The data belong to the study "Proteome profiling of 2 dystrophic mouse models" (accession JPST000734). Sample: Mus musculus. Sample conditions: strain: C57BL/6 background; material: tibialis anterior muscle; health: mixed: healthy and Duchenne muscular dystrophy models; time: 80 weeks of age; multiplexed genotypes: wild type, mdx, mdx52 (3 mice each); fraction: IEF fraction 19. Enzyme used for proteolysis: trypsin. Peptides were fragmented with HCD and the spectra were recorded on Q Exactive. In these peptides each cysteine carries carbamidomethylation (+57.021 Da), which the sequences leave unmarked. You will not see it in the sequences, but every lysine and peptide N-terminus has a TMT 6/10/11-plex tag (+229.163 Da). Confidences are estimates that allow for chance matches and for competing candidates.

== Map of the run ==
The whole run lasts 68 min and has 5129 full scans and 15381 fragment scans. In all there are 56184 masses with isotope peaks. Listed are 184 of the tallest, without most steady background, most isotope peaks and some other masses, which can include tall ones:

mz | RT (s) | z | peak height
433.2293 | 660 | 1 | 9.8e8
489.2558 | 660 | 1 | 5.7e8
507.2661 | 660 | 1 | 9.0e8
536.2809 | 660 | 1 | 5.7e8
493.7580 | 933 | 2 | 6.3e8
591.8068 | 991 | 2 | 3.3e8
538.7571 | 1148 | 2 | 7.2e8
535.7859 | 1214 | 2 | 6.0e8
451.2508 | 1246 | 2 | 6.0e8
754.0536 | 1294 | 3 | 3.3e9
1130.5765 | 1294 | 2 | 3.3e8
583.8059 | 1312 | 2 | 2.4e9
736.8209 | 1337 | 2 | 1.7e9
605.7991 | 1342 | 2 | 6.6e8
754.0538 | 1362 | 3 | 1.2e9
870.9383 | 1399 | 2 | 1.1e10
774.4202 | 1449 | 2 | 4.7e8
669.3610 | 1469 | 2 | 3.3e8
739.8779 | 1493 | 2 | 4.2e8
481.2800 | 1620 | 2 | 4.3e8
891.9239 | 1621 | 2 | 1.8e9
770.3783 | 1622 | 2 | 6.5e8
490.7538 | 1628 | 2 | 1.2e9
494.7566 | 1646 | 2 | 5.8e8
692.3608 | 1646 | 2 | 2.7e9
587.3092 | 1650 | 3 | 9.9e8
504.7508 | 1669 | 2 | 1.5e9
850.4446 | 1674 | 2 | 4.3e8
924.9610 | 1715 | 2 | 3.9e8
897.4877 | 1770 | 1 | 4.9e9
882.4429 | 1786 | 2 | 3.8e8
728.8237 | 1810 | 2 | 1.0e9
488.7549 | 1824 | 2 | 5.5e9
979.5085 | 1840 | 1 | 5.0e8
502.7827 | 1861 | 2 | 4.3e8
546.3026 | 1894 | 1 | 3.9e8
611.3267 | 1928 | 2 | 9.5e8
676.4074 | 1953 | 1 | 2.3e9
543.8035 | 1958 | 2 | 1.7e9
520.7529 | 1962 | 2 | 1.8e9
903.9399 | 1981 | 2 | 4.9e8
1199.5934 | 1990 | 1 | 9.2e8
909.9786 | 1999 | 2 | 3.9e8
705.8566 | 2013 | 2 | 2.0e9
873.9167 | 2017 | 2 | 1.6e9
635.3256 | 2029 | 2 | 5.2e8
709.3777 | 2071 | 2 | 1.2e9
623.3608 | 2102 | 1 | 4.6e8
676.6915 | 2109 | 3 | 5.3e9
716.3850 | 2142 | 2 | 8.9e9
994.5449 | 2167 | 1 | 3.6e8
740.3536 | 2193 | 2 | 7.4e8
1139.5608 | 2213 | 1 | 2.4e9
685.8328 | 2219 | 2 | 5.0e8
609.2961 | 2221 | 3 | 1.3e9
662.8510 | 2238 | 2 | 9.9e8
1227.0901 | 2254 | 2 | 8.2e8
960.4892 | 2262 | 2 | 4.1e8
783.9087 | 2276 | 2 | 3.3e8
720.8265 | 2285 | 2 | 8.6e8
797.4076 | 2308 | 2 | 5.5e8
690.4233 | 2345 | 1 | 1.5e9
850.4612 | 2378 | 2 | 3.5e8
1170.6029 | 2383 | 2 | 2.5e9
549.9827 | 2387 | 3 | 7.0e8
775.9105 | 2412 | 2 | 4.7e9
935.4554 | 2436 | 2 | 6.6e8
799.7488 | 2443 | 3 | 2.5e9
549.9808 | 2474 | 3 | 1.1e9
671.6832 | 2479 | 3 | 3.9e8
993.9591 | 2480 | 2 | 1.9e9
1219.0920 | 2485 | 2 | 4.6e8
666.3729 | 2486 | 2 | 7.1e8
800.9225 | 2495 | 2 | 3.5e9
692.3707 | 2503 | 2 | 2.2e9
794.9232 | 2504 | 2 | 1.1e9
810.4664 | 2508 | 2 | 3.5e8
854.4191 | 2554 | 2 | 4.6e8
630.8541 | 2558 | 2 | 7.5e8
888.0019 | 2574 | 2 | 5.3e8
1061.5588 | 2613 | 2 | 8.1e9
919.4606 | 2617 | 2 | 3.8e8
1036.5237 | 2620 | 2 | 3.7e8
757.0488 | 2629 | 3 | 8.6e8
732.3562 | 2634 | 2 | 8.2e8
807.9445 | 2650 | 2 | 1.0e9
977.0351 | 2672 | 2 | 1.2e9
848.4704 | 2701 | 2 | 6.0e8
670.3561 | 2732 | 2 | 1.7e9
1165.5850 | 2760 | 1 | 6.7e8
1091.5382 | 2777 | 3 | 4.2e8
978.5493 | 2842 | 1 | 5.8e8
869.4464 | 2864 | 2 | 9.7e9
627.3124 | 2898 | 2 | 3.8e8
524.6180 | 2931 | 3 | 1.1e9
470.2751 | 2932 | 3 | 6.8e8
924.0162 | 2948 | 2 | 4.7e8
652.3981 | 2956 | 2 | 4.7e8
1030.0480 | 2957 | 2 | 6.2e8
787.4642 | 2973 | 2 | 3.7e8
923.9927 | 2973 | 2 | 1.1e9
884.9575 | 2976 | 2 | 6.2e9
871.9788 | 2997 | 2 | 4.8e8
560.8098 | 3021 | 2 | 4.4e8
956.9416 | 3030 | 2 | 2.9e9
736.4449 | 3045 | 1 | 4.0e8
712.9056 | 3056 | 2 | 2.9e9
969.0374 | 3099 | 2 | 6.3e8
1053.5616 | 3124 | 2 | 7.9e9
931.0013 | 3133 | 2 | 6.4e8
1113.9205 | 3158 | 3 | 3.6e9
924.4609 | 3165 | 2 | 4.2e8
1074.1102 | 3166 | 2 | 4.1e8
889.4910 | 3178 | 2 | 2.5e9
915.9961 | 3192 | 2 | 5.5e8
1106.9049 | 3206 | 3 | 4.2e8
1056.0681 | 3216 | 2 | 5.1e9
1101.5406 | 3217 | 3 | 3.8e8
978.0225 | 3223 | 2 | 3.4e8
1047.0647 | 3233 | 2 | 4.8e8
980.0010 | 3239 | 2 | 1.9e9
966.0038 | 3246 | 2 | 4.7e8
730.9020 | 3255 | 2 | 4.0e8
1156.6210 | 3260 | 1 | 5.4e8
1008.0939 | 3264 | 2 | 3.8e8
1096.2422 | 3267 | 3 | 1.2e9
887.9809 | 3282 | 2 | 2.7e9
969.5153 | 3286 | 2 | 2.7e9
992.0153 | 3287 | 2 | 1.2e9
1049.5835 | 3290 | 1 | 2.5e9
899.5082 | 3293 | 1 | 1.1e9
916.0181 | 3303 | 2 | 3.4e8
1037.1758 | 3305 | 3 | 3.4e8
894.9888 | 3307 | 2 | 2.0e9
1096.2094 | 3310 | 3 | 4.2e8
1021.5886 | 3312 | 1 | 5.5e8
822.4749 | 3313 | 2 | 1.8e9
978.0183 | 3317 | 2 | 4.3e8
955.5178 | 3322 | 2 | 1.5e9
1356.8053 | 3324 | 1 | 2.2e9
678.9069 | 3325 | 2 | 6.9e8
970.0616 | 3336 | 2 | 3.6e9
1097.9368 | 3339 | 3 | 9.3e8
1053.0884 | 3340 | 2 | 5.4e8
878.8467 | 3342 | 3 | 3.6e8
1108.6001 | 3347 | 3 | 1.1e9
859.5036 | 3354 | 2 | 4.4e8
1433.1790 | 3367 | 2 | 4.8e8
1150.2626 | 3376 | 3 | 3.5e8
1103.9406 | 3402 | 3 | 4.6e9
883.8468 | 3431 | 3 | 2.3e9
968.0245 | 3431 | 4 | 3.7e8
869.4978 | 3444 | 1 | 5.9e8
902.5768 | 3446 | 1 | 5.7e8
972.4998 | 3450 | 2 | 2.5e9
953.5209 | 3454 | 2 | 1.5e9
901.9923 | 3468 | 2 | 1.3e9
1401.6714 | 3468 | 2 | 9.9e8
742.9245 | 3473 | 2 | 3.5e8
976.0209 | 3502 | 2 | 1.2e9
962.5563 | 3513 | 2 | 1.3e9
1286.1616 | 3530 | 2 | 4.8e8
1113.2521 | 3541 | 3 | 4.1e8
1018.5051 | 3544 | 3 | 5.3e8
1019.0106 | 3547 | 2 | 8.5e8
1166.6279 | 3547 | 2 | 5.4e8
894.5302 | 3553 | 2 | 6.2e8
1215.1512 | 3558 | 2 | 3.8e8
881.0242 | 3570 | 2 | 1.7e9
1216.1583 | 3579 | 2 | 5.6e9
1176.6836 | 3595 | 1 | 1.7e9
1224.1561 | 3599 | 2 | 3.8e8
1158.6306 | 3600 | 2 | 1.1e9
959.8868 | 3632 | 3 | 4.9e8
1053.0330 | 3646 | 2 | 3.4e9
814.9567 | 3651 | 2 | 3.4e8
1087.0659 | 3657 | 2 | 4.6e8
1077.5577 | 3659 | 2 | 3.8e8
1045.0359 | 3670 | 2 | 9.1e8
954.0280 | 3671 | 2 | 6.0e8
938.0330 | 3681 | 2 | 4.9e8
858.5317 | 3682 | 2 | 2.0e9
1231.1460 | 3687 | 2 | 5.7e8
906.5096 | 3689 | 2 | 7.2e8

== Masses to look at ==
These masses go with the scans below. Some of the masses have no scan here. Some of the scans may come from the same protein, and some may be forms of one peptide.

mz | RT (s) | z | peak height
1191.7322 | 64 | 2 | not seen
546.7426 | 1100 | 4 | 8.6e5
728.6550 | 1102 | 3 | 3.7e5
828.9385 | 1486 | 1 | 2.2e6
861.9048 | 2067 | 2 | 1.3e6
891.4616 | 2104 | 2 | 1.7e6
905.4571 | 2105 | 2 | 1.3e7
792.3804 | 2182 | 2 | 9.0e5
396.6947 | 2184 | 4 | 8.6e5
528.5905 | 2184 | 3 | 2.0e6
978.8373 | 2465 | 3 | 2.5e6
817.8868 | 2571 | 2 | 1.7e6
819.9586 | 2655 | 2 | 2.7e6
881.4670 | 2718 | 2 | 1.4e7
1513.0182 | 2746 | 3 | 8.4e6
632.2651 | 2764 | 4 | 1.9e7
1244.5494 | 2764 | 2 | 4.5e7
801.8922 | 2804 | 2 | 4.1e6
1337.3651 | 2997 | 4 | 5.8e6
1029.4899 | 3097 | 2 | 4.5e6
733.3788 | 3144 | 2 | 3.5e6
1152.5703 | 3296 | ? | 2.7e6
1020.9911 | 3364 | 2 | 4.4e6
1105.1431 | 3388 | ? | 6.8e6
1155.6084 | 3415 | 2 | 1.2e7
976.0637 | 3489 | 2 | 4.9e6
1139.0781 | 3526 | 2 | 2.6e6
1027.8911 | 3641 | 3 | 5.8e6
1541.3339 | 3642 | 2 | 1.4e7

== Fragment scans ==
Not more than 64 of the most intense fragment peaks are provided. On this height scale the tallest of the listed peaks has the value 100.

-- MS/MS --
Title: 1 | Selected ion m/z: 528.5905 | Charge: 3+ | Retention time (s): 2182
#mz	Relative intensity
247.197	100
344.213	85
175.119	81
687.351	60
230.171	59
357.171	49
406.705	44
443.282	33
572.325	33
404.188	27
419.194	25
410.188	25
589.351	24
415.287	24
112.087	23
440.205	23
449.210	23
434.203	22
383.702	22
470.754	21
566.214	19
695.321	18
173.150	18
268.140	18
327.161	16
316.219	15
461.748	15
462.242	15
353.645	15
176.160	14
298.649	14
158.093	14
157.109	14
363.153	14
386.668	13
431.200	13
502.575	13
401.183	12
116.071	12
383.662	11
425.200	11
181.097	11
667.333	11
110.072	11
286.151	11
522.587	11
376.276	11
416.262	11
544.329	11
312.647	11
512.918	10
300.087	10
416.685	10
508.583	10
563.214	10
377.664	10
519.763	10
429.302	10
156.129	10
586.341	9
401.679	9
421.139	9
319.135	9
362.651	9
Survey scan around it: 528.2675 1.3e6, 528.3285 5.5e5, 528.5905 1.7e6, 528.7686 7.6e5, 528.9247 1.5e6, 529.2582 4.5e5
Potential peptides:
* NVEDLSGGELQR with a calcium ion in place of two protons (+37.947 Da) (unlocalised) (prob. 90%)
Protein: ATP-binding cassette sub-family E member 1 (Abce1, P61222)
Marked peaks: 175.119 [y1], 416.262 [y3], 449.210 [y8++], 344.213 [b1], 443.282 [b2], 572.325 [b3], 687.351 [b4], 157.109 [y1-H2O], 158.093 [y1-NH3], 286.151 [y2-NH3], 383.662 [y7-H2O++], 440.205 [y8-H2O++], 316.219 [a1], 415.287 [a2], 544.329 [a3], 522.587 [precursor-H2O+++], 112.087 [Imm-R-NH3], 230.171 [intact tag]

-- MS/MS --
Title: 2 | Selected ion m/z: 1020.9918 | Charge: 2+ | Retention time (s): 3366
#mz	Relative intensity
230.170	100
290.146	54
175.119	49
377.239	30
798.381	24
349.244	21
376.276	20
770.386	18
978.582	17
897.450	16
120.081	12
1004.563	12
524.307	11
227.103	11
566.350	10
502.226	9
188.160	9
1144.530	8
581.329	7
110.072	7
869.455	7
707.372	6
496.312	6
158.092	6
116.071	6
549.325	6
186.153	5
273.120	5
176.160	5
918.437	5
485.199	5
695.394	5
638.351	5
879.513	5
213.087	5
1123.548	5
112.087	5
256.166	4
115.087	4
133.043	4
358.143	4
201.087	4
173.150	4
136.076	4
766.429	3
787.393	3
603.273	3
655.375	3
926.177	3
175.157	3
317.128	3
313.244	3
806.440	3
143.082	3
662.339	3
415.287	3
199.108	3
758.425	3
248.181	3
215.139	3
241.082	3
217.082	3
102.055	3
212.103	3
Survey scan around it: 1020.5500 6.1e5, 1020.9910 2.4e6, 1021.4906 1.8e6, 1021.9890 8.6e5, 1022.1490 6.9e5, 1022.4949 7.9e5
Potential peptides:
* FFGGCVPEMALTPDDR (prob. 99%)
Protein: Methionine--tRNA ligase, cytoplasmic (Mars1, Q68FL6)
Marked peaks: 175.119 [y1], 290.146 [y2], 502.226 [y4], 603.273 [y5], 787.393 [y7], 918.437 [y8], 1144.530 [y10], 377.239 [b1], 524.307 [b2], 581.329 [b3], 638.351 [b4], 798.381 [b5], 897.450 [b6], 1123.548 [b8], 158.092 [y1-NH3], 273.120 [y2-NH3], 485.199 [y4-NH3], 349.244 [a1], 496.312 [a2], 770.386 [a5], 869.455 [a6], 199.108 [int(TP)], 213.087 [int(PD)], 215.139 [int(LT)], 227.103 [int(PE)], 317.128 [int(GCV)], 358.143 [int(PEM)], 102.055 [Imm-E], 112.087 [Imm-R-NH3], 120.081 [Imm-F], 133.043 [Imm-C(cam)], 230.170 [intact tag]

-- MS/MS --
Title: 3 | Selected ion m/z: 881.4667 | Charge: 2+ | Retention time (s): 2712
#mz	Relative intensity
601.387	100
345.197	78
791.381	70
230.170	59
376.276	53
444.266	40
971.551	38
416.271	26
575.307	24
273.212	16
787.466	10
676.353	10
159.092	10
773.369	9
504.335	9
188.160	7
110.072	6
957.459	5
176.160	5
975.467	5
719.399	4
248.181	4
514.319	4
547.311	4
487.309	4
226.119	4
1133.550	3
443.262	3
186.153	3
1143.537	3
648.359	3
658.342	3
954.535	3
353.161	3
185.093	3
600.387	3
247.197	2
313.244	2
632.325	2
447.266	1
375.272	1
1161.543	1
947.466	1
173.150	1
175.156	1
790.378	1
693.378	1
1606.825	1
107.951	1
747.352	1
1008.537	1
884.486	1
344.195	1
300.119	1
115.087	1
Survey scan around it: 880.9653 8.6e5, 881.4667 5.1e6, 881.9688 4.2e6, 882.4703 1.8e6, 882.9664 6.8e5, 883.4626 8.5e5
Potential peptides:
* DVMTDPSWPQK (prob. 99%)
Protein: Collagen alpha-1(XV) chain (Col15a1, O35206)
Marked peaks: 376.276 [y1], 504.335 [y2], 601.387 [y3], 787.466 [y4], 971.551 [y6], 345.197 [b1], 444.266 [b2], 575.307 [b3], 676.353 [b4], 791.381 [b5], 975.467 [b7], 1161.543 [b8], 487.309 [y2-NH3], 658.342 [b4-H2O], 773.369 [b5-H2O], 957.459 [b7-H2O], 1143.537 [b8-H2O], 416.271 [a2], 547.311 [a3], 648.359 [a4], 947.466 [a7], 1133.550 [a8], 185.093 [int(PS)], 226.119 [int(PQ)], 300.119 [int(DPS)], 159.092 [Imm-W], 230.170 [intact tag]

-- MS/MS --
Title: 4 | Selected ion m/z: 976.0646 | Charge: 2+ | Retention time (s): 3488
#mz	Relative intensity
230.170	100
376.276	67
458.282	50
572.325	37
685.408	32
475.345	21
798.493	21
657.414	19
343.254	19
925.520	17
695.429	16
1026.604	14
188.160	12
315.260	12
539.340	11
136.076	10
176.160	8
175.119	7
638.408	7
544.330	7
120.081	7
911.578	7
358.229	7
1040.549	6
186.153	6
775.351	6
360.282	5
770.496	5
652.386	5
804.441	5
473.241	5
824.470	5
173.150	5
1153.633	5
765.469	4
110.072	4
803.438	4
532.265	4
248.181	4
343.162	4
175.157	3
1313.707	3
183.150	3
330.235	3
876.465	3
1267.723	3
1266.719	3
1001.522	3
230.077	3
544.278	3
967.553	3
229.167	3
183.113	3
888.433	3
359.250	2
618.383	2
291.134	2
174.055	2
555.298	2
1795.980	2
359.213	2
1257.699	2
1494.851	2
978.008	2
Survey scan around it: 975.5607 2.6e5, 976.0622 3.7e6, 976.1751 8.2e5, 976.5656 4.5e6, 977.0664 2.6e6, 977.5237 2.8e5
Potential peptides:
* LDNLLLDTEGYVK (prob. 99%)
Protein: Serine/threonine-protein kinase N1 (Pkn1, P70268)
Marked peaks: 376.276 [y1], 475.345 [y2], 638.408 [y3], 695.429 [y4], 824.470 [y5], 925.520 [y6], 1040.549 [y7], 1153.633 [y8], 1266.719 [y9], 343.254 [b1], 458.282 [b2], 572.325 [b3], 685.408 [b4], 798.493 [b5], 911.578 [b6], 1026.604 [b7], 1313.707 [b10], 359.250 [y1-NH3], 555.298 [b3-NH3], 315.260 [a1], 544.330 [a3], 657.414 [a4], 770.496 [a5], 967.553 [precursor-NH3++], 230.077 [int(DN)], 343.162 [int(DNL)], 136.076 [Imm-Y], 230.170 [intact tag], 1267.723 [y9 M+1]

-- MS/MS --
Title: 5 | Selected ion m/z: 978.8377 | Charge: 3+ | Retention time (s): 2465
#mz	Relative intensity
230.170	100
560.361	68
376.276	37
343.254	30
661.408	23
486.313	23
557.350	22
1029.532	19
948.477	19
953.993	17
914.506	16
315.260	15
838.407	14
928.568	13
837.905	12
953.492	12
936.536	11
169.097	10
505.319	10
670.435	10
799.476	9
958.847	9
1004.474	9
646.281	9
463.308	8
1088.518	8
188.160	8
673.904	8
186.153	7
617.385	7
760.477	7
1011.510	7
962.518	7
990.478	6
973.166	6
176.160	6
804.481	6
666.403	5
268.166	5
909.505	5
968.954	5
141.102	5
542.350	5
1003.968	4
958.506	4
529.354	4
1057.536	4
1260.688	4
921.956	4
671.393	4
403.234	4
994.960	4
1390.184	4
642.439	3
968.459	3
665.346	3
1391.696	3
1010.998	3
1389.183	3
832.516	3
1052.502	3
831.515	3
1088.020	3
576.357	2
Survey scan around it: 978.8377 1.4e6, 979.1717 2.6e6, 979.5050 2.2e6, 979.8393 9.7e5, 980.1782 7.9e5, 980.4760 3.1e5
Potential peptides:
* LE(me)AIEDDSGRETDSSSAPAVTPSK (prob. 90%)
Protein: Ubiquitin carboxyl-terminal hydrolase 14 (Usp14, Q9JMA1)
Marked peaks: 376.276 [y1], 463.308 [y2], 560.361 [y3], 661.408 [y4], 760.477 [y5], 831.515 [y6], 928.568 [y7], 953.492 [y17++], 1010.998 [y18++], 343.254 [b1], 486.313 [b2], 557.350 [b3], 670.435 [b4], 799.476 [b5], 914.506 [b6], 1029.532 [b7], 665.346 [b10++], 837.905 [b13++], 968.459 [b16++], 1003.968 [b17++], 1052.502 [b18++], 1088.020 [b19++], 542.350 [y3-H2O], 994.960 [b17-H2O++], 315.260 [a1], 529.354 [a3], 642.439 [a4], 973.166 [precursor-NH3+++], 141.102 [int(AP-CO)], 169.097 [int(AP)], 268.166 [int(PAV)], 230.170 [intact tag], 838.407 [b13++ M+1], 953.993 [y17++ M+1], 968.954 [b16++ M+1], 1004.474 [b17++ M+1]

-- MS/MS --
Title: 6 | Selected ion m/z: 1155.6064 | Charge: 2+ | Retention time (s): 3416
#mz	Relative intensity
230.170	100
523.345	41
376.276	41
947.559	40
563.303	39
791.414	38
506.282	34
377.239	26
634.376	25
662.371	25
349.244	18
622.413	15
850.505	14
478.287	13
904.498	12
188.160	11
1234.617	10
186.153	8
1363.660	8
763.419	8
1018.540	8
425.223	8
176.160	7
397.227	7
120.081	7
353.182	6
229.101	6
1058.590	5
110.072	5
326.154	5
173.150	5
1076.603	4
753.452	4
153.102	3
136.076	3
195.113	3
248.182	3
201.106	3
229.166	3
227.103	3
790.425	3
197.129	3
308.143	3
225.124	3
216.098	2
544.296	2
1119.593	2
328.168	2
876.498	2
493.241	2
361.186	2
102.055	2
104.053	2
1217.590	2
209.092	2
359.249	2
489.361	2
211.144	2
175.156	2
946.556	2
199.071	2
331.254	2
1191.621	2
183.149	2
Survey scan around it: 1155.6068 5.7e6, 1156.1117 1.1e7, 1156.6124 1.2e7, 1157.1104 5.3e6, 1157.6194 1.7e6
Potential peptides:
* FEGVELNTDEPPMVFK (prob. 99%)
Protein: Ubiquitin carboxyl-terminal hydrolase 14 (Usp14, Q9JMA1)
Marked peaks: 376.276 [y1], 523.345 [y2], 622.413 [y3], 753.452 [y4], 850.505 [y5], 947.559 [y6], 1076.603 [y7], 1191.621 [y8], 377.239 [b1], 506.282 [b2], 563.303 [b3], 662.371 [b4], 791.414 [b5], 904.498 [b6], 1018.540 [b7], 1119.593 [b8], 1234.617 [b9], 1363.660 [b10], 359.249 [y1-NH3], 1058.590 [y7-H2O], 1217.590 [b9-NH3], 349.244 [a1], 478.287 [a2], 634.376 [a4], 763.419 [a5], 876.498 [a6], 195.113 [int(PP)], 201.106 [int(PM-CO)], 209.092 [int(EP-H2O)], 216.098 [int(NT)], 227.103 [int(EP)], 229.101 [int(PM)], 326.154 [int(PPM)], 328.168 [int(PMV)], 425.223 [int(PPMV)], 102.055 [Imm-E], 104.053 [Imm-M], 120.081 [Imm-F], 230.170 [intact tag]

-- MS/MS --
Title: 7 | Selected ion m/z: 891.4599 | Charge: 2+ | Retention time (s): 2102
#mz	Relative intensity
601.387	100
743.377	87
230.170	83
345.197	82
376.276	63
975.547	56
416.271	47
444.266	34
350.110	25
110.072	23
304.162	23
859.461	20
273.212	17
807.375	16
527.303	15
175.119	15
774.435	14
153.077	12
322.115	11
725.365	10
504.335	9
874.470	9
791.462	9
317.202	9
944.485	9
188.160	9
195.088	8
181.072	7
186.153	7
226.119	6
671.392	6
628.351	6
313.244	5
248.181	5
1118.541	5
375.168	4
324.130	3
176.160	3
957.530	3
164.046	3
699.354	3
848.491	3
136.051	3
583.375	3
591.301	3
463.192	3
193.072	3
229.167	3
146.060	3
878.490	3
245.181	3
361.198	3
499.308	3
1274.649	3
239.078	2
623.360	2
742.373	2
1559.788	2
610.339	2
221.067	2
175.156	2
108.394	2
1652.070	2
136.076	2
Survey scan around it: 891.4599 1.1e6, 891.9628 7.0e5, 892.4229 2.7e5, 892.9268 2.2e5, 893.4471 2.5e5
Relative to scan 3, the neutral mass is about 19.99 Da heavier. The peaks in common include that scan's b1, b2, y1, y2 and y3.
Potential peptides:
* DVM(ox)TDPSW(kyn)PQK (prob. 90%)
Protein: Collagen alpha-1(XV) chain (Col15a1, O35206)
Marked peaks: 376.276 [y1], 504.335 [y2], 601.387 [y3], 791.462 [y4], 878.490 [y5], 975.547 [y6], 345.197 [b1], 444.266 [b2], 591.301 [b3], 807.375 [b5], 583.375 [y3-H2O], 774.435 [y4-NH3], 957.530 [y6-H2O], 527.303 [b3-CH4SO], 628.351 [b4-CH4SO], 743.377 [b5-CH4SO], 317.202 [a1], 416.271 [a2], 859.461 [precursor-CH4SO++], 226.119 [int(PQ)], 375.168 [int(PSW(kyn))], 230.170 [intact tag]

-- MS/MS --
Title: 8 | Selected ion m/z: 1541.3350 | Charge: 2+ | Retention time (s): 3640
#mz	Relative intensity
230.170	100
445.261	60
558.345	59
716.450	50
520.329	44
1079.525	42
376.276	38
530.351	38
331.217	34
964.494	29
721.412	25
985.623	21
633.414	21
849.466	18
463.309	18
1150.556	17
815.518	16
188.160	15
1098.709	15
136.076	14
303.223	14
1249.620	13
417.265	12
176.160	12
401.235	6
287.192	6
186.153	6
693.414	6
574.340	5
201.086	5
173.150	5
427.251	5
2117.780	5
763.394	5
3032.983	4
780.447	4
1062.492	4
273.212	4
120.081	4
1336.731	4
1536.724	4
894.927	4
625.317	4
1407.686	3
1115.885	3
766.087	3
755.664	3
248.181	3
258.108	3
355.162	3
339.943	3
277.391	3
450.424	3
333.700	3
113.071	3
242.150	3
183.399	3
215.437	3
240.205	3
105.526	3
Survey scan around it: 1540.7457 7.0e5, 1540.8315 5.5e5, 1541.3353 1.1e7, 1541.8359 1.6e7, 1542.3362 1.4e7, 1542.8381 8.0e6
Potential peptides:
* TNLYQDDAVTGEAAGLALGLVM(ox)LGSK (prob. 99%)
Protein: 26S proteasome non-ATPase regulatory subunit 1 (Psmd1, Q3TXS7)
Marked peaks: 376.276 [y1], 463.309 [y2], 520.329 [y3], 633.414 [y4], 780.447 [y5], 331.217 [b1], 445.261 [b2], 558.345 [b3], 721.412 [b4], 849.466 [b5], 964.494 [b6], 1079.525 [b7], 1150.556 [b8], 1249.620 [b9], 1407.686 [b11], 1536.724 [b12], 716.450 [y5-CH4SO], 815.518 [y6-CH4SO], 985.623 [y8-CH4SO], 1098.709 [y9-CH4SO], 427.251 [b2-H2O], 1062.492 [b7-NH3], 303.223 [a1], 417.265 [a2], 530.351 [a3], 693.414 [a4], 201.086 [int(EA)], 242.150 [int(AGL)], 258.108 [int(GEA)], 136.076 [Imm-Y], 230.170 [intact tag]

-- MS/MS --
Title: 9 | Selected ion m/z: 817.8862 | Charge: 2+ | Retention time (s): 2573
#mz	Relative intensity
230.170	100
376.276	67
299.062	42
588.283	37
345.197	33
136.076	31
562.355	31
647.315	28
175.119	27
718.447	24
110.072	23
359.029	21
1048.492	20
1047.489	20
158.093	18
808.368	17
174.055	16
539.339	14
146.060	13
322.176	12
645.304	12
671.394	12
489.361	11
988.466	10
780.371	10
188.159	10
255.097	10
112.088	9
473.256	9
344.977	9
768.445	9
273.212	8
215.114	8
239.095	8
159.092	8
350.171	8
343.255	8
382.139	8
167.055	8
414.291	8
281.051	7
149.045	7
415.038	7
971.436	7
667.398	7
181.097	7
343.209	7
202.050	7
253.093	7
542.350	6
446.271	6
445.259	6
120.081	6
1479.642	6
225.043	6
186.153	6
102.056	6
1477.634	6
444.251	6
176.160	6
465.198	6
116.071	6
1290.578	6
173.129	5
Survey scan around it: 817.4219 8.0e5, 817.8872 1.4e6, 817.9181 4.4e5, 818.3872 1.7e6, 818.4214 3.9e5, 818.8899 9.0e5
Potential peptides:
* DQDGYYW(diox)ITGR (prob. 90%)
Protein: Acetyl-coenzyme A synthetase, cytoplasmic (Acss2, Q9QXG4)
Marked peaks: 175.119 [y1], 446.271 [y4], 1047.489 [y8], 1290.578 [y10], 345.197 [b1], 473.256 [b2], 588.283 [b3], 645.304 [b4], 808.368 [b5], 971.436 [b6], 158.093 [y1-NH3], 215.114 [y2-NH3], 647.315 [y5-NH3], 445.259 [a2], 780.371 [a5], 112.088 [Imm-R-NH3], 136.076 [Imm-Y], 159.092 [Imm-W], 230.170 [intact tag], 1048.492 [y8 M+1]

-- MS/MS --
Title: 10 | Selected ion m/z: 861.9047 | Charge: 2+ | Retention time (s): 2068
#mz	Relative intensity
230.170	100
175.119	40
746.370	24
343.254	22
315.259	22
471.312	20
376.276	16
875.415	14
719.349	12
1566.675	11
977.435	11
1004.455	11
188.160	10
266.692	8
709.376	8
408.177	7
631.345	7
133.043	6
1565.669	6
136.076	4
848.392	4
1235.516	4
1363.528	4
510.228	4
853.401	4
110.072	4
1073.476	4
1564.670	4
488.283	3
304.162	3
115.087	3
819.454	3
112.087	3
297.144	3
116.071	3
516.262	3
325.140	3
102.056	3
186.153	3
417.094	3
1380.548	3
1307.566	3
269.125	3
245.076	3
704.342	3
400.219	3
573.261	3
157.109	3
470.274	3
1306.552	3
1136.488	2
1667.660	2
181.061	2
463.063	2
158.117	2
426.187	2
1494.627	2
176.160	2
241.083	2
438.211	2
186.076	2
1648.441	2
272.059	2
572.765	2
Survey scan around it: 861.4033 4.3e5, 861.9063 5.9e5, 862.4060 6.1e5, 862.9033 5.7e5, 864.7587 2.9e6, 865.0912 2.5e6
Potential peptides:
* LQCDEECAALER (prob. 99%)
Protein: Transcriptional repressor NF-X1 (Nfx1, B1AY10)
Marked peaks: 175.119 [y1], 304.162 [y2], 488.283 [y4], 719.349 [y6], 848.392 [y7], 977.435 [y8], 1380.548 [y11], 343.254 [b1], 471.312 [b2], 631.345 [b3], 746.370 [b4], 875.415 [b5], 1004.455 [b6], 1235.516 [b8], 1306.552 [b9], 157.109 [y1-H2O], 400.219 [y3-NH3], 470.274 [y4-H2O], 1363.528 [y11-NH3], 315.259 [a1], 245.076 [int(DE)], 102.056 [Imm-E], 112.087 [Imm-R-NH3], 133.043 [Imm-C(cam)], 230.170 [intact tag], 1307.566 [b9 M+1]

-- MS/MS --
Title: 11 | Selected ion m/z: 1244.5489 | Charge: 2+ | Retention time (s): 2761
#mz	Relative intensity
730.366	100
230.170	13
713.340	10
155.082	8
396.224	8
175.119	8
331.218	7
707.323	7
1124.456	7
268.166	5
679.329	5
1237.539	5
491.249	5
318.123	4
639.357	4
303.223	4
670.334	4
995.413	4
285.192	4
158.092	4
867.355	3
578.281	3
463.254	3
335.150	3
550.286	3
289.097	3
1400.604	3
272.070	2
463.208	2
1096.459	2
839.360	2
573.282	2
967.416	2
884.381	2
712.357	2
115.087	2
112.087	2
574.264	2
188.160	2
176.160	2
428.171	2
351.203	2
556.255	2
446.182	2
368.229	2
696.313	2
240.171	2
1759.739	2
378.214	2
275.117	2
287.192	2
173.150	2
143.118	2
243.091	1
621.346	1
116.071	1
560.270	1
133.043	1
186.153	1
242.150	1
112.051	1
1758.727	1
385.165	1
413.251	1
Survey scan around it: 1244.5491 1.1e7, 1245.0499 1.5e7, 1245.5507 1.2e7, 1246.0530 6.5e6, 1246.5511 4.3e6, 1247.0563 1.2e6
Potential peptides:
* TCSECQELYWGDPGLQCR (prob. 99%)
Protein: Laminin subunit beta-2 (Lamb2, Q61292)
Marked peaks: 175.119 [y1], 335.150 [y2], 463.208 [y3], 730.366 [y6], 331.218 [b1], 491.249 [b2], 578.281 [b3], 707.323 [b4], 867.355 [b5], 995.413 [b6], 1124.456 [b7], 1237.539 [b8], 1400.604 [b9], 1758.727 [b12], 158.092 [y1-NH3], 318.123 [y2-NH3], 446.182 [y3-NH3], 713.340 [y6-NH3], 560.270 [b3-H2O], 303.223 [a1], 463.254 [a2], 550.286 [a3], 679.329 [a4], 839.360 [a5], 967.416 [a6], 1096.459 [a7], 155.082 [int(PG)], 242.150 [int(LQ)], 268.166 [int(PGL)], 289.097 [int(CQ)], 396.224 [int(PGLQ)], 556.255 [int(PGLQC)], 112.087 [Imm-R-NH3], 133.043 [Imm-C(cam)], 230.170 [intact tag], 1759.739 [b12 M+1]

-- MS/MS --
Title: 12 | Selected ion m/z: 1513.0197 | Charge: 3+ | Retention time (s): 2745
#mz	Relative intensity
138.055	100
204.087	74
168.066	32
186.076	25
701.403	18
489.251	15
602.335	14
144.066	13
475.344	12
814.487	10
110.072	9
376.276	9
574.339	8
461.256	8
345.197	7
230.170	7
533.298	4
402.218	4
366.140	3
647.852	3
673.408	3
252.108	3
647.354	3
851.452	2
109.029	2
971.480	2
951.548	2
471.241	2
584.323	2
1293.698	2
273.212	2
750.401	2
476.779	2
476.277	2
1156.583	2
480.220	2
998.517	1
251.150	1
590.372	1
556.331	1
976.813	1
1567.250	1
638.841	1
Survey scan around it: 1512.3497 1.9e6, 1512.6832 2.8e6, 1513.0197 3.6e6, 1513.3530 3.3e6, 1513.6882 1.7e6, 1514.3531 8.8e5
Potential peptides: no confident match

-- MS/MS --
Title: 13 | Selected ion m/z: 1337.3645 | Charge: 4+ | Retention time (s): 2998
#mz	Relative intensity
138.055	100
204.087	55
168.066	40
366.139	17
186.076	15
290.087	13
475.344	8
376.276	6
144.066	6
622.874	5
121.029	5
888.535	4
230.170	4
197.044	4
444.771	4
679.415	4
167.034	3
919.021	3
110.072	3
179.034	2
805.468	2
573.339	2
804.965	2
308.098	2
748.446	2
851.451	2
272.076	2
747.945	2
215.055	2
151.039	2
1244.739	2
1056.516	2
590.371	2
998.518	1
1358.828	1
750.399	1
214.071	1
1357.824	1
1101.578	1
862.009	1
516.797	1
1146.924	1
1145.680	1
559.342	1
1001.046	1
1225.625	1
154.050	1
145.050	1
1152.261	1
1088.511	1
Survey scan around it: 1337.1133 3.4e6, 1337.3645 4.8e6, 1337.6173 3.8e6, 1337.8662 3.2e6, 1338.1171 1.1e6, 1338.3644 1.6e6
Potential peptides: unknown

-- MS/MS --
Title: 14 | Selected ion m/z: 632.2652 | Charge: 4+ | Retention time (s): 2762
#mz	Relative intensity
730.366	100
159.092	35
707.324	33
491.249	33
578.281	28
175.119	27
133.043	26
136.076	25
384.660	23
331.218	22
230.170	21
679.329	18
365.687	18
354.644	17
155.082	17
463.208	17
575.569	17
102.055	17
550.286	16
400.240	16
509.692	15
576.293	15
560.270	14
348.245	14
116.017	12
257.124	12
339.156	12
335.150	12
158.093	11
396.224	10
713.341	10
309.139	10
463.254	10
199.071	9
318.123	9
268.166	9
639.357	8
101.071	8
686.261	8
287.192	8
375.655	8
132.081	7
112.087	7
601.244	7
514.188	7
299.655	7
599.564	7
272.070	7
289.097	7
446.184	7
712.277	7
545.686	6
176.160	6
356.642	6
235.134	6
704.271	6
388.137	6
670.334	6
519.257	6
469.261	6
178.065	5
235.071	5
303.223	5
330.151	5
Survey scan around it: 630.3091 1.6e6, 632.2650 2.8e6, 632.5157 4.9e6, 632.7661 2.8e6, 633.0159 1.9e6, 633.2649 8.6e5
Relative to scan 11, this peptide measures about 37.95 Da heavier. The peaks in common include that scan's b1, b2, b3, b4, y1, y2, y3 and y6.
Potential peptides:
* TCSECQELYWGDPGLQCR, carrying a calcium ion in place of two protons (+37.947 Da) at an undetermined site (prob. 90%)
Protein: Laminin subunit beta-2 (Lamb2, Q61292)
Marked peaks: 175.119 [y1], 335.150 [y2], 463.208 [y3], 576.293 [y4], 730.366 [y6], 365.687 [y6++], 331.218 [b1], 491.249 [b2], 578.281 [b3], 707.324 [b4], 158.093 [y1-NH3], 318.123 [y2-NH3], 446.184 [y3-NH3], 713.341 [y6-NH3], 560.270 [b3-H2O], 303.223 [a1], 463.254 [a2], 550.286 [a3], 679.329 [a4], 155.082 [int(PG)], 268.166 [int(PGL)], 289.097 [int(CQ)], 396.224 [int(PGLQ)], 101.071 [Imm-Q], 102.055 [Imm-E], 112.087 [Imm-R-NH3], 133.043 [Imm-C(cam)], 136.076 [Imm-Y], 159.092 [Imm-W], 230.170 [intact tag]

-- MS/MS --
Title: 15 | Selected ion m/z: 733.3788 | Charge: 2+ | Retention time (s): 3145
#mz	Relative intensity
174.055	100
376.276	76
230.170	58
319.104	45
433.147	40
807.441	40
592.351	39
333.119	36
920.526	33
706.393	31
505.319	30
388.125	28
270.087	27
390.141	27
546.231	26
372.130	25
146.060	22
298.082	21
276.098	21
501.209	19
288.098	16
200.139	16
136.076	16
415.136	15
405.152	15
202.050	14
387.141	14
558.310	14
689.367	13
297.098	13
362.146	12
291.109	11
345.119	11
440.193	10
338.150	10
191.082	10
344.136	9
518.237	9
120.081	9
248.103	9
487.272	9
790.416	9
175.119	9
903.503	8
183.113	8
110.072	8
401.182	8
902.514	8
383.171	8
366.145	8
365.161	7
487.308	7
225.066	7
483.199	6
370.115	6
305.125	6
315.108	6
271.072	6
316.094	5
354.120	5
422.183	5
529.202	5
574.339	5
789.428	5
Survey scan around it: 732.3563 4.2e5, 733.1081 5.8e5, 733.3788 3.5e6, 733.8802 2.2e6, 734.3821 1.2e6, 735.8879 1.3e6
Potential peptides: no reliable match

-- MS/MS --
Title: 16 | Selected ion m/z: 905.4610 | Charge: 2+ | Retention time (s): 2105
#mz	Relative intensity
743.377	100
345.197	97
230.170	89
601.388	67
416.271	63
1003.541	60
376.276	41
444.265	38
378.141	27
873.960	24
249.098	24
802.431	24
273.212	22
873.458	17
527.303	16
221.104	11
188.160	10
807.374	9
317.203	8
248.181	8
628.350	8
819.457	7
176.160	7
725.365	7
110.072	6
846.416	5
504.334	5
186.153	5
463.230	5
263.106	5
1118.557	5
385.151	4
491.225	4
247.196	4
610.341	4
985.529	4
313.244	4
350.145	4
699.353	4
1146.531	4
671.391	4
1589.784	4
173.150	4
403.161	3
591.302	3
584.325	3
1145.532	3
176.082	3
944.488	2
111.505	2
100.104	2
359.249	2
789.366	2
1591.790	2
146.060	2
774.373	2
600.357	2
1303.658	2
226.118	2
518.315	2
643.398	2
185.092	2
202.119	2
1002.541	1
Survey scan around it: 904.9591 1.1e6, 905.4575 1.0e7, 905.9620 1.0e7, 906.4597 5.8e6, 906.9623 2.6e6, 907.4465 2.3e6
Relative to scan 7, the neutral mass is about 28.00 Da heavier. The peaks in common include scan 7's b1, b2, b3, b5, y1, y2 and y3. Shifted by that mass: that scan's y4 to 819.457, y6 to 1003.541.
Potential peptides:
* DVM(ox)TDPSW(diox)PQK (prob. 90%)
Protein: Collagen alpha-1(XV) chain (Col15a1, O35206)
Marked peaks: 376.276 [y1], 504.334 [y2], 601.388 [y3], 819.457 [y4], 1003.541 [y6], 345.197 [b1], 444.265 [b2], 591.302 [b3], 807.374 [b5], 359.249 [y1-NH3], 802.431 [y4-NH3], 985.529 [y6-H2O], 527.303 [b3-CH4SO], 628.350 [b4-CH4SO], 743.377 [b5-CH4SO], 789.366 [b5-H2O], 1145.532 [b8-CH4SO], 317.203 [a1], 416.271 [a2], 873.458 [precursor-CH4SO++], 185.092 [int(PS)], 226.118 [int(PQ)], 385.151 [int(PSW(diox)-H2O)], 403.161 [int(PSW(diox))], 230.170 [intact tag], 873.960 [precursor-CH4SO++ M+1], 1146.531 [b8-CH4SO M+1]

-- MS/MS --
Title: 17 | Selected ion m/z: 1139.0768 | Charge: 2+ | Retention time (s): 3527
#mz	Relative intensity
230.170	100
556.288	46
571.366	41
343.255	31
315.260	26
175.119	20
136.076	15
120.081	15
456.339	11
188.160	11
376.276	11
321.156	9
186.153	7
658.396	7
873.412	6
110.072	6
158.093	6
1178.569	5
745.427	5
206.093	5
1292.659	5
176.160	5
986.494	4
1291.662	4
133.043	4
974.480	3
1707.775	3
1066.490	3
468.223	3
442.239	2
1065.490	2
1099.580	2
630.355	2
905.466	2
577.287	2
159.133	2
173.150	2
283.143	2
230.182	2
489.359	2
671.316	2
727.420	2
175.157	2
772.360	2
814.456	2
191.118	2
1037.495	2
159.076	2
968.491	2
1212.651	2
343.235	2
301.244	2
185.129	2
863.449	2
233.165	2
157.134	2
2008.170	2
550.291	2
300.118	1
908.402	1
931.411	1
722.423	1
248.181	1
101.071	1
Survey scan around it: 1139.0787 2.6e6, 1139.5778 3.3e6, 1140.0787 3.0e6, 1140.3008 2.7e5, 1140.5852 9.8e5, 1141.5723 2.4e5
Potential peptides:
* ILDSSCCLLITTDAFYR (prob. 99%)
Protein: Acetyl-coenzyme A synthetase, cytoplasmic (Acss2, Q9QXG4)
Marked peaks: 175.119 [y1], 556.288 [y4], 671.316 [y5], 772.360 [y6], 873.412 [y7], 986.494 [y8], 1099.580 [y9], 550.291 [y9++], 343.255 [b1], 456.339 [b2], 571.366 [b3], 658.396 [b4], 745.427 [b5], 905.466 [b6], 1065.490 [b7], 1178.569 [b8], 1291.662 [b9], 158.093 [y1-NH3], 321.156 [y2-NH3], 468.223 [y3-NH3], 968.491 [y8-H2O], 727.420 [b5-H2O], 315.260 [a1], 1037.495 [a7], 120.081 [Imm-F], 133.043 [Imm-C(cam)], 136.076 [Imm-Y], 230.170 [intact tag], 1066.490 [b7 M+1], 1292.659 [b9 M+1]

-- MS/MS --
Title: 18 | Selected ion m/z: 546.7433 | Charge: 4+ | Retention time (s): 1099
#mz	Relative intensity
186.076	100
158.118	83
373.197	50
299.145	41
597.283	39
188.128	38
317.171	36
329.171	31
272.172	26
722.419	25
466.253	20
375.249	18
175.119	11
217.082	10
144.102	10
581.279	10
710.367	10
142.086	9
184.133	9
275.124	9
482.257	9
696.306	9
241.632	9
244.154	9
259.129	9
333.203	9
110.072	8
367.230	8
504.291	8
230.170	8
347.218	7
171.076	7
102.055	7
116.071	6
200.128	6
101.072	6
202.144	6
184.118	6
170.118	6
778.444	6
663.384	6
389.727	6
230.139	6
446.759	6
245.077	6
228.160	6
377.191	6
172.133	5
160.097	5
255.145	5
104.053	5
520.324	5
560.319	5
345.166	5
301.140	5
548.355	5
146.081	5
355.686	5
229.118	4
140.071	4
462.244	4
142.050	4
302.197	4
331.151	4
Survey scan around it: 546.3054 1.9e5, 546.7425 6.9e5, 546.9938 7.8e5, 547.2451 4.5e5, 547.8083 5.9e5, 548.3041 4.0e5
Potential peptides:
* HDDLQTDESSMDDGHPR (prob. 99%)
Protein: Ran-binding protein 10 (Ranbp10, Q6VN19)
Marked peaks: 175.119 [y1], 272.172 [y2], 466.253 [y4], 581.279 [y5], 696.306 [y6], 367.230 [b1], 184.118 [b1++], 482.257 [b2], 241.632 [b2++], 597.283 [b3], 299.145 [b3++], 710.367 [b4], 355.686 [b4++], 255.145 [y2-NH3], 101.072 [Imm-Q], 102.055 [Imm-E], 104.053 [Imm-M], 110.072 [Imm-H], 230.170 [intact tag]

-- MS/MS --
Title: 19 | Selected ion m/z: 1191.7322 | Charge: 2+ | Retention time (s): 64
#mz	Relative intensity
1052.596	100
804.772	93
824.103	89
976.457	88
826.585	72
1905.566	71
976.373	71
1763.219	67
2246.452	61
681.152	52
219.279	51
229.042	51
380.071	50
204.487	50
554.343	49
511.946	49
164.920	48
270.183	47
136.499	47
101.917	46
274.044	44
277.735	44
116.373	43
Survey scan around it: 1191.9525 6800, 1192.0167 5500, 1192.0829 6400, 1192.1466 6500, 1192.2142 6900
Potential peptides: no confident match

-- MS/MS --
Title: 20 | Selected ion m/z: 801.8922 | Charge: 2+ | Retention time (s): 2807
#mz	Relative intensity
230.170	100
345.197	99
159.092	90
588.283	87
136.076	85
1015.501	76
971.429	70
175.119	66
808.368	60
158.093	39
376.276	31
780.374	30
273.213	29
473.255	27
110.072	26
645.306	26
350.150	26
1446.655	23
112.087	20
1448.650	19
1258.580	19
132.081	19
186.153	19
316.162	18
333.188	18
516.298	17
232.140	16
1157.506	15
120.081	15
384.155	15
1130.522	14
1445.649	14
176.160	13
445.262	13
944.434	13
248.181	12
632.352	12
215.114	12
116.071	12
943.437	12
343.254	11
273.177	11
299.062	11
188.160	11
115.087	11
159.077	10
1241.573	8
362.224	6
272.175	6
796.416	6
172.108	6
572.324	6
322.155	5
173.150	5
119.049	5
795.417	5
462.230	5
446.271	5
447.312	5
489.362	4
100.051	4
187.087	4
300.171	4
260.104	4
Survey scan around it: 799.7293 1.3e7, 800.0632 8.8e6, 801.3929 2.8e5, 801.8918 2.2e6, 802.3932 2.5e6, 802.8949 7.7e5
Against scan 9, the neutral mass is about 31.99 Da lighter. The peaks in common include scan 9's b1, b2, b3, b4, b5, b6, y1 and y4. Moved by the same mass: that scan's y8 to 1015.501, y10 to 1258.580.
Potential peptides:
* DQDGYYWITGR (prob. 99%)
Protein: Acetyl-coenzyme A synthetase, cytoplasmic (Acss2, Q9QXG4)
Marked peaks: 175.119 [y1], 232.140 [y2], 333.188 [y3], 446.271 [y4], 632.352 [y5], 795.417 [y6], 1015.501 [y8], 1130.522 [y9], 1258.580 [y10], 345.197 [b1], 473.255 [b2], 588.283 [b3], 645.306 [b4], 808.368 [b5], 971.429 [b6], 1157.506 [b7], 158.093 [y1-NH3], 215.114 [y2-NH3], 316.162 [y3-NH3], 445.262 [a2], 780.374 [a5], 943.437 [a6], 159.077 [int(TG)], 272.175 [int(WI-CO)], 300.171 [int(WI)], 322.155 [int(YW-CO)], 350.150 [int(YW)], 384.155 [int(GYY)], 112.087 [Imm-R-NH3], 136.076 [Imm-Y], 159.092 [Imm-W], 230.170 [intact tag], 944.434 [a6 M+1]

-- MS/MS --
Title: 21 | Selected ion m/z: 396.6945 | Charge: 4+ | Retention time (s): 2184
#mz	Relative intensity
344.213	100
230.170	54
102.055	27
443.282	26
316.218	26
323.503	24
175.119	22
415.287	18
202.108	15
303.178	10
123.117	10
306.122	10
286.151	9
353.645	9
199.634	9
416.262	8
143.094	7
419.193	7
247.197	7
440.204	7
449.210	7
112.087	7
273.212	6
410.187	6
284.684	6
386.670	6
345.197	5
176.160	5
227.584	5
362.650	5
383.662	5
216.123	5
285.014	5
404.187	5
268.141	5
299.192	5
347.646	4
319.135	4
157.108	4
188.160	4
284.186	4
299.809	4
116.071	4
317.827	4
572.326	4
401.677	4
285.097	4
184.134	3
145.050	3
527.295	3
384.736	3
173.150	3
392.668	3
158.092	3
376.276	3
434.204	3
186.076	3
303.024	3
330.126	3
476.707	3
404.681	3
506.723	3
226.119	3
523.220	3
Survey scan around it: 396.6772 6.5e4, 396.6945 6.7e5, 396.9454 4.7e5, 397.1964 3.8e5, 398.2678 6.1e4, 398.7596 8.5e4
The same neutral mass as scan 1, in a different charge state and at about the same time. The peaks in common include scan 1's b1, b2, b3, y1, y3 and y8++.
Potential peptides:
* NVEDLSGGELQR plus a calcium ion in place of two protons (+37.947 Da), site not determined (prob. 90%)
Protein: ATP-binding cassette sub-family E member 1 (Abce1, P61222)
Marked peaks: 175.119 [y1], 303.178 [y2], 416.262 [y3], 392.668 [y7++], 449.210 [y8++], 506.723 [y9++], 344.213 [b1], 443.282 [b2], 572.326 [b3], 157.108 [y1-H2O], 158.092 [y1-NH3], 286.151 [y2-NH3], 383.662 [y7-H2O++], 440.204 [y8-H2O++], 316.218 [a1], 415.287 [a2], 102.055 [Imm-E], 112.087 [Imm-R-NH3], 230.170 [intact tag]

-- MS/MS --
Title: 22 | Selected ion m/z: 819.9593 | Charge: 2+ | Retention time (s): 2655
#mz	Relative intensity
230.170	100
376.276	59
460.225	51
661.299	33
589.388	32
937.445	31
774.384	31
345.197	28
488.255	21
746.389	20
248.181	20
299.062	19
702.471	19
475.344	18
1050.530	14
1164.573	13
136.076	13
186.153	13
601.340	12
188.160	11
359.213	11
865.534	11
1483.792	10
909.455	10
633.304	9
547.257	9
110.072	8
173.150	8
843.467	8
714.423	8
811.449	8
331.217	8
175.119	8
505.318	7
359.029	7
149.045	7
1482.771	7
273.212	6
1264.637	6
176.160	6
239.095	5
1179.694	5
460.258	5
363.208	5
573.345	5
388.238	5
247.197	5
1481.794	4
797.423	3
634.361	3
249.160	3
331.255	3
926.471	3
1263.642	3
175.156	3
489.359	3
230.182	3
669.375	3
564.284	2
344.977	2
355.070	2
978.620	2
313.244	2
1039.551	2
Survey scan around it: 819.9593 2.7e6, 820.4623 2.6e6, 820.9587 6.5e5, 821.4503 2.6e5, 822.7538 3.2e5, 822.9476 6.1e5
Potential peptides:
* DDSNLYINVK (prob. 99%)
Protein: C-1-tetrahydrofolate synthase, cytoplasmic (Mthfd1, Q922D8)
Marked peaks: 376.276 [y1], 475.344 [y2], 589.388 [y3], 702.471 [y4], 865.534 [y5], 978.620 [y6], 1179.694 [y8], 345.197 [b1], 460.225 [b2], 547.257 [b3], 661.299 [b4], 774.384 [b5], 937.445 [b6], 1050.530 [b7], 1164.573 [b8], 1263.642 [b9], 633.304 [a4], 746.389 [a5], 909.455 [a6], 811.449 [precursor-NH3++], 136.076 [Imm-Y], 230.170 [intact tag]
Probable co-eluting peptide: EELLEYEEK, 2+, precursor 820.45. Ions: 488.255 [b2], 505.318 [y2], 601.340 [b3], 634.361 [y3], 714.423 [b4], 797.423 [y4], 843.467 [b5], 926.471 [y5], 1039.551 [y6]

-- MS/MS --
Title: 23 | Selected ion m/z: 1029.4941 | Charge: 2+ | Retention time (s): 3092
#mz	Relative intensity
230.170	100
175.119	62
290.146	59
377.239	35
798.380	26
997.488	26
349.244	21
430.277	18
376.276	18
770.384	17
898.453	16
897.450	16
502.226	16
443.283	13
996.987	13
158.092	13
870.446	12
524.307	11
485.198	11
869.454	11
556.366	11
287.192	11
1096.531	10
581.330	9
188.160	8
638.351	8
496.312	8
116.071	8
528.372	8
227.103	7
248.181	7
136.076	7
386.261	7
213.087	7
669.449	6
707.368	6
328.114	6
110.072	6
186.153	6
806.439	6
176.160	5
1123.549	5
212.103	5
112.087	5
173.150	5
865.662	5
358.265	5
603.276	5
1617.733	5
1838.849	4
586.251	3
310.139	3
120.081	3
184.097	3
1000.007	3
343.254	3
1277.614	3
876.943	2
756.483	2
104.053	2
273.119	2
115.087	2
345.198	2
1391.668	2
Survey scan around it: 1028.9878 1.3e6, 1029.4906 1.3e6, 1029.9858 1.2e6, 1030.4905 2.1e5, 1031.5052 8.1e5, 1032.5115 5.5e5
Potential peptides:
* FFGGCVPEM(ox)ALTPDDR selected as M+1 (prob. 99%)
Protein: Methionine--tRNA ligase, cytoplasmic (Mars1, Q68FL6)
Marked peaks: 175.119 [y1], 290.146 [y2], 502.226 [y4], 603.276 [y5], 377.239 [b1], 524.307 [b2], 581.330 [b3], 638.351 [b4], 798.380 [b5], 897.450 [b6], 1123.549 [b8], 158.092 [y1-NH3], 273.119 [y2-NH3], 485.198 [y4-NH3], 586.251 [y5-NH3], 1096.531 [y10-CH4SO], 1277.614 [b10-CH4SO], 349.244 [a1], 496.312 [a2], 770.384 [a5], 869.454 [a6], 996.987 [precursor-CH4SO++], 213.087 [int(PD)], 227.103 [int(PE)], 328.114 [int(PDD)], 104.053 [Imm-M], 112.087 [Imm-R-NH3], 120.081 [Imm-F], 230.170 [intact tag], 898.453 [b6 M+1], 997.488 [precursor-CH4SO++ M+1]

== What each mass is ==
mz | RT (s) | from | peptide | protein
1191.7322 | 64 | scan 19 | not assigned | -
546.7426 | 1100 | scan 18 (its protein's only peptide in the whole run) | HDDLQTDESSMDDGHPR | Ranbp10 (rests on one peptide)
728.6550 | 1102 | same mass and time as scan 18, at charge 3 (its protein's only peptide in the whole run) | HDDLQTDESSMDDGHPR | Ranbp10 (rests on one peptide)
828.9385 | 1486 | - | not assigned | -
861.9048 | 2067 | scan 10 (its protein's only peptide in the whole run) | LQCDEECAALER | Nfx1 (rests on one peptide)
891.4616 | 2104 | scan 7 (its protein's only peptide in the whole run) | DVM(ox)TDPSW(kyn)PQK | Col15a1 (rests on one peptide)
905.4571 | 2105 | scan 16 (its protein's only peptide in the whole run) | DVM(ox)TDPSW(diox)PQK | Col15a1 (rests on one peptide)
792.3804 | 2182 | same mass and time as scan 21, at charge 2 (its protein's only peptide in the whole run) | NVEDLSGGELQR plus a calcium ion in place of two protons (+37.947 Da), site not determined | Abce1 (rests on one peptide)
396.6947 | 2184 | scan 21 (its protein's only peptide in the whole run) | NVEDLSGGELQR with a calcium ion in place of two protons (+37.947 Da) (unlocalised) | Abce1 (rests on one peptide)
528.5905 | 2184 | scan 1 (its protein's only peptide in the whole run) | NVEDLSGGELQR + a calcium ion in place of two protons (+37.947 Da) (site open) | Abce1 (rests on one peptide)
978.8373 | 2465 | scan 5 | LE(me)AIEDDSGRETDSSSAPAVTPSK | Usp14
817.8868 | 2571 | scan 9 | DQDGYYW(diox)ITGR | Acss2
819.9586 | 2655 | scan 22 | DDSNLYINVK | Mthfd1
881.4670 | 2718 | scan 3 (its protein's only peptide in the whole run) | DVMTDPSWPQK | Col15a1 (rests on one peptide)
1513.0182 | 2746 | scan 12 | not assigned | -
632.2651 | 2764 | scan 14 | TCSECQELYWGDPGLQCR plus a calcium ion in place of two protons (+37.947 Da), site not determined | Lamb2
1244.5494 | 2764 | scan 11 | TCSECQELYWGDPGLQCR | Lamb2
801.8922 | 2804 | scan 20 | DQDGYYWITGR | Acss2
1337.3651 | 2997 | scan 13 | not assigned | -
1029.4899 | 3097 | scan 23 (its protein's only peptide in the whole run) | FFGGCVPEM(ox)ALTPDDR selected as M+1 | Mars1 (rests on one peptide)
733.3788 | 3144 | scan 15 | not assigned | -
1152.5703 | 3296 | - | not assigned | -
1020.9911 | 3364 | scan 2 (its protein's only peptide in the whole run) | FFGGCVPEMALTPDDR | Mars1 (rests on one peptide)
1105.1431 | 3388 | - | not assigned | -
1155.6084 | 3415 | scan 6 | FEGVELNTDEPPMVFK | Usp14
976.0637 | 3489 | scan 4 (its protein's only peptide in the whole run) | LDNLLLDTEGYVK | Pkn1 (rests on one peptide)
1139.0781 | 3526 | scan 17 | ILDSSCCLLITTDAFYR | Acss2
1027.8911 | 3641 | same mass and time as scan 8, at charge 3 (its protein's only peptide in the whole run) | TNLYQDDAVTGEAAGLALGLVM(ox)LGSK | Psmd1 (rests on one peptide)
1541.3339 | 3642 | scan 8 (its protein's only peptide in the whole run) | TNLYQDDAVTGEAAGLALGLVM(ox)LGSK | Psmd1 (rests on one peptide)

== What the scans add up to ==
- Scans 5 and 6: 2 peptides of Ubiquitin carboxyl-terminal hydrolase 14 (Usp14, Q9JMA1). These scans cover residues 15-30 and 215-238 of its 493 residues.
- Scans 9, 17 and 20: 2 peptides of Acetyl-coenzyme A synthetase, cytoplasmic (Acss2, Q9QXG4). These scans cover residues 203-219 and 557-567 of its 701 residues.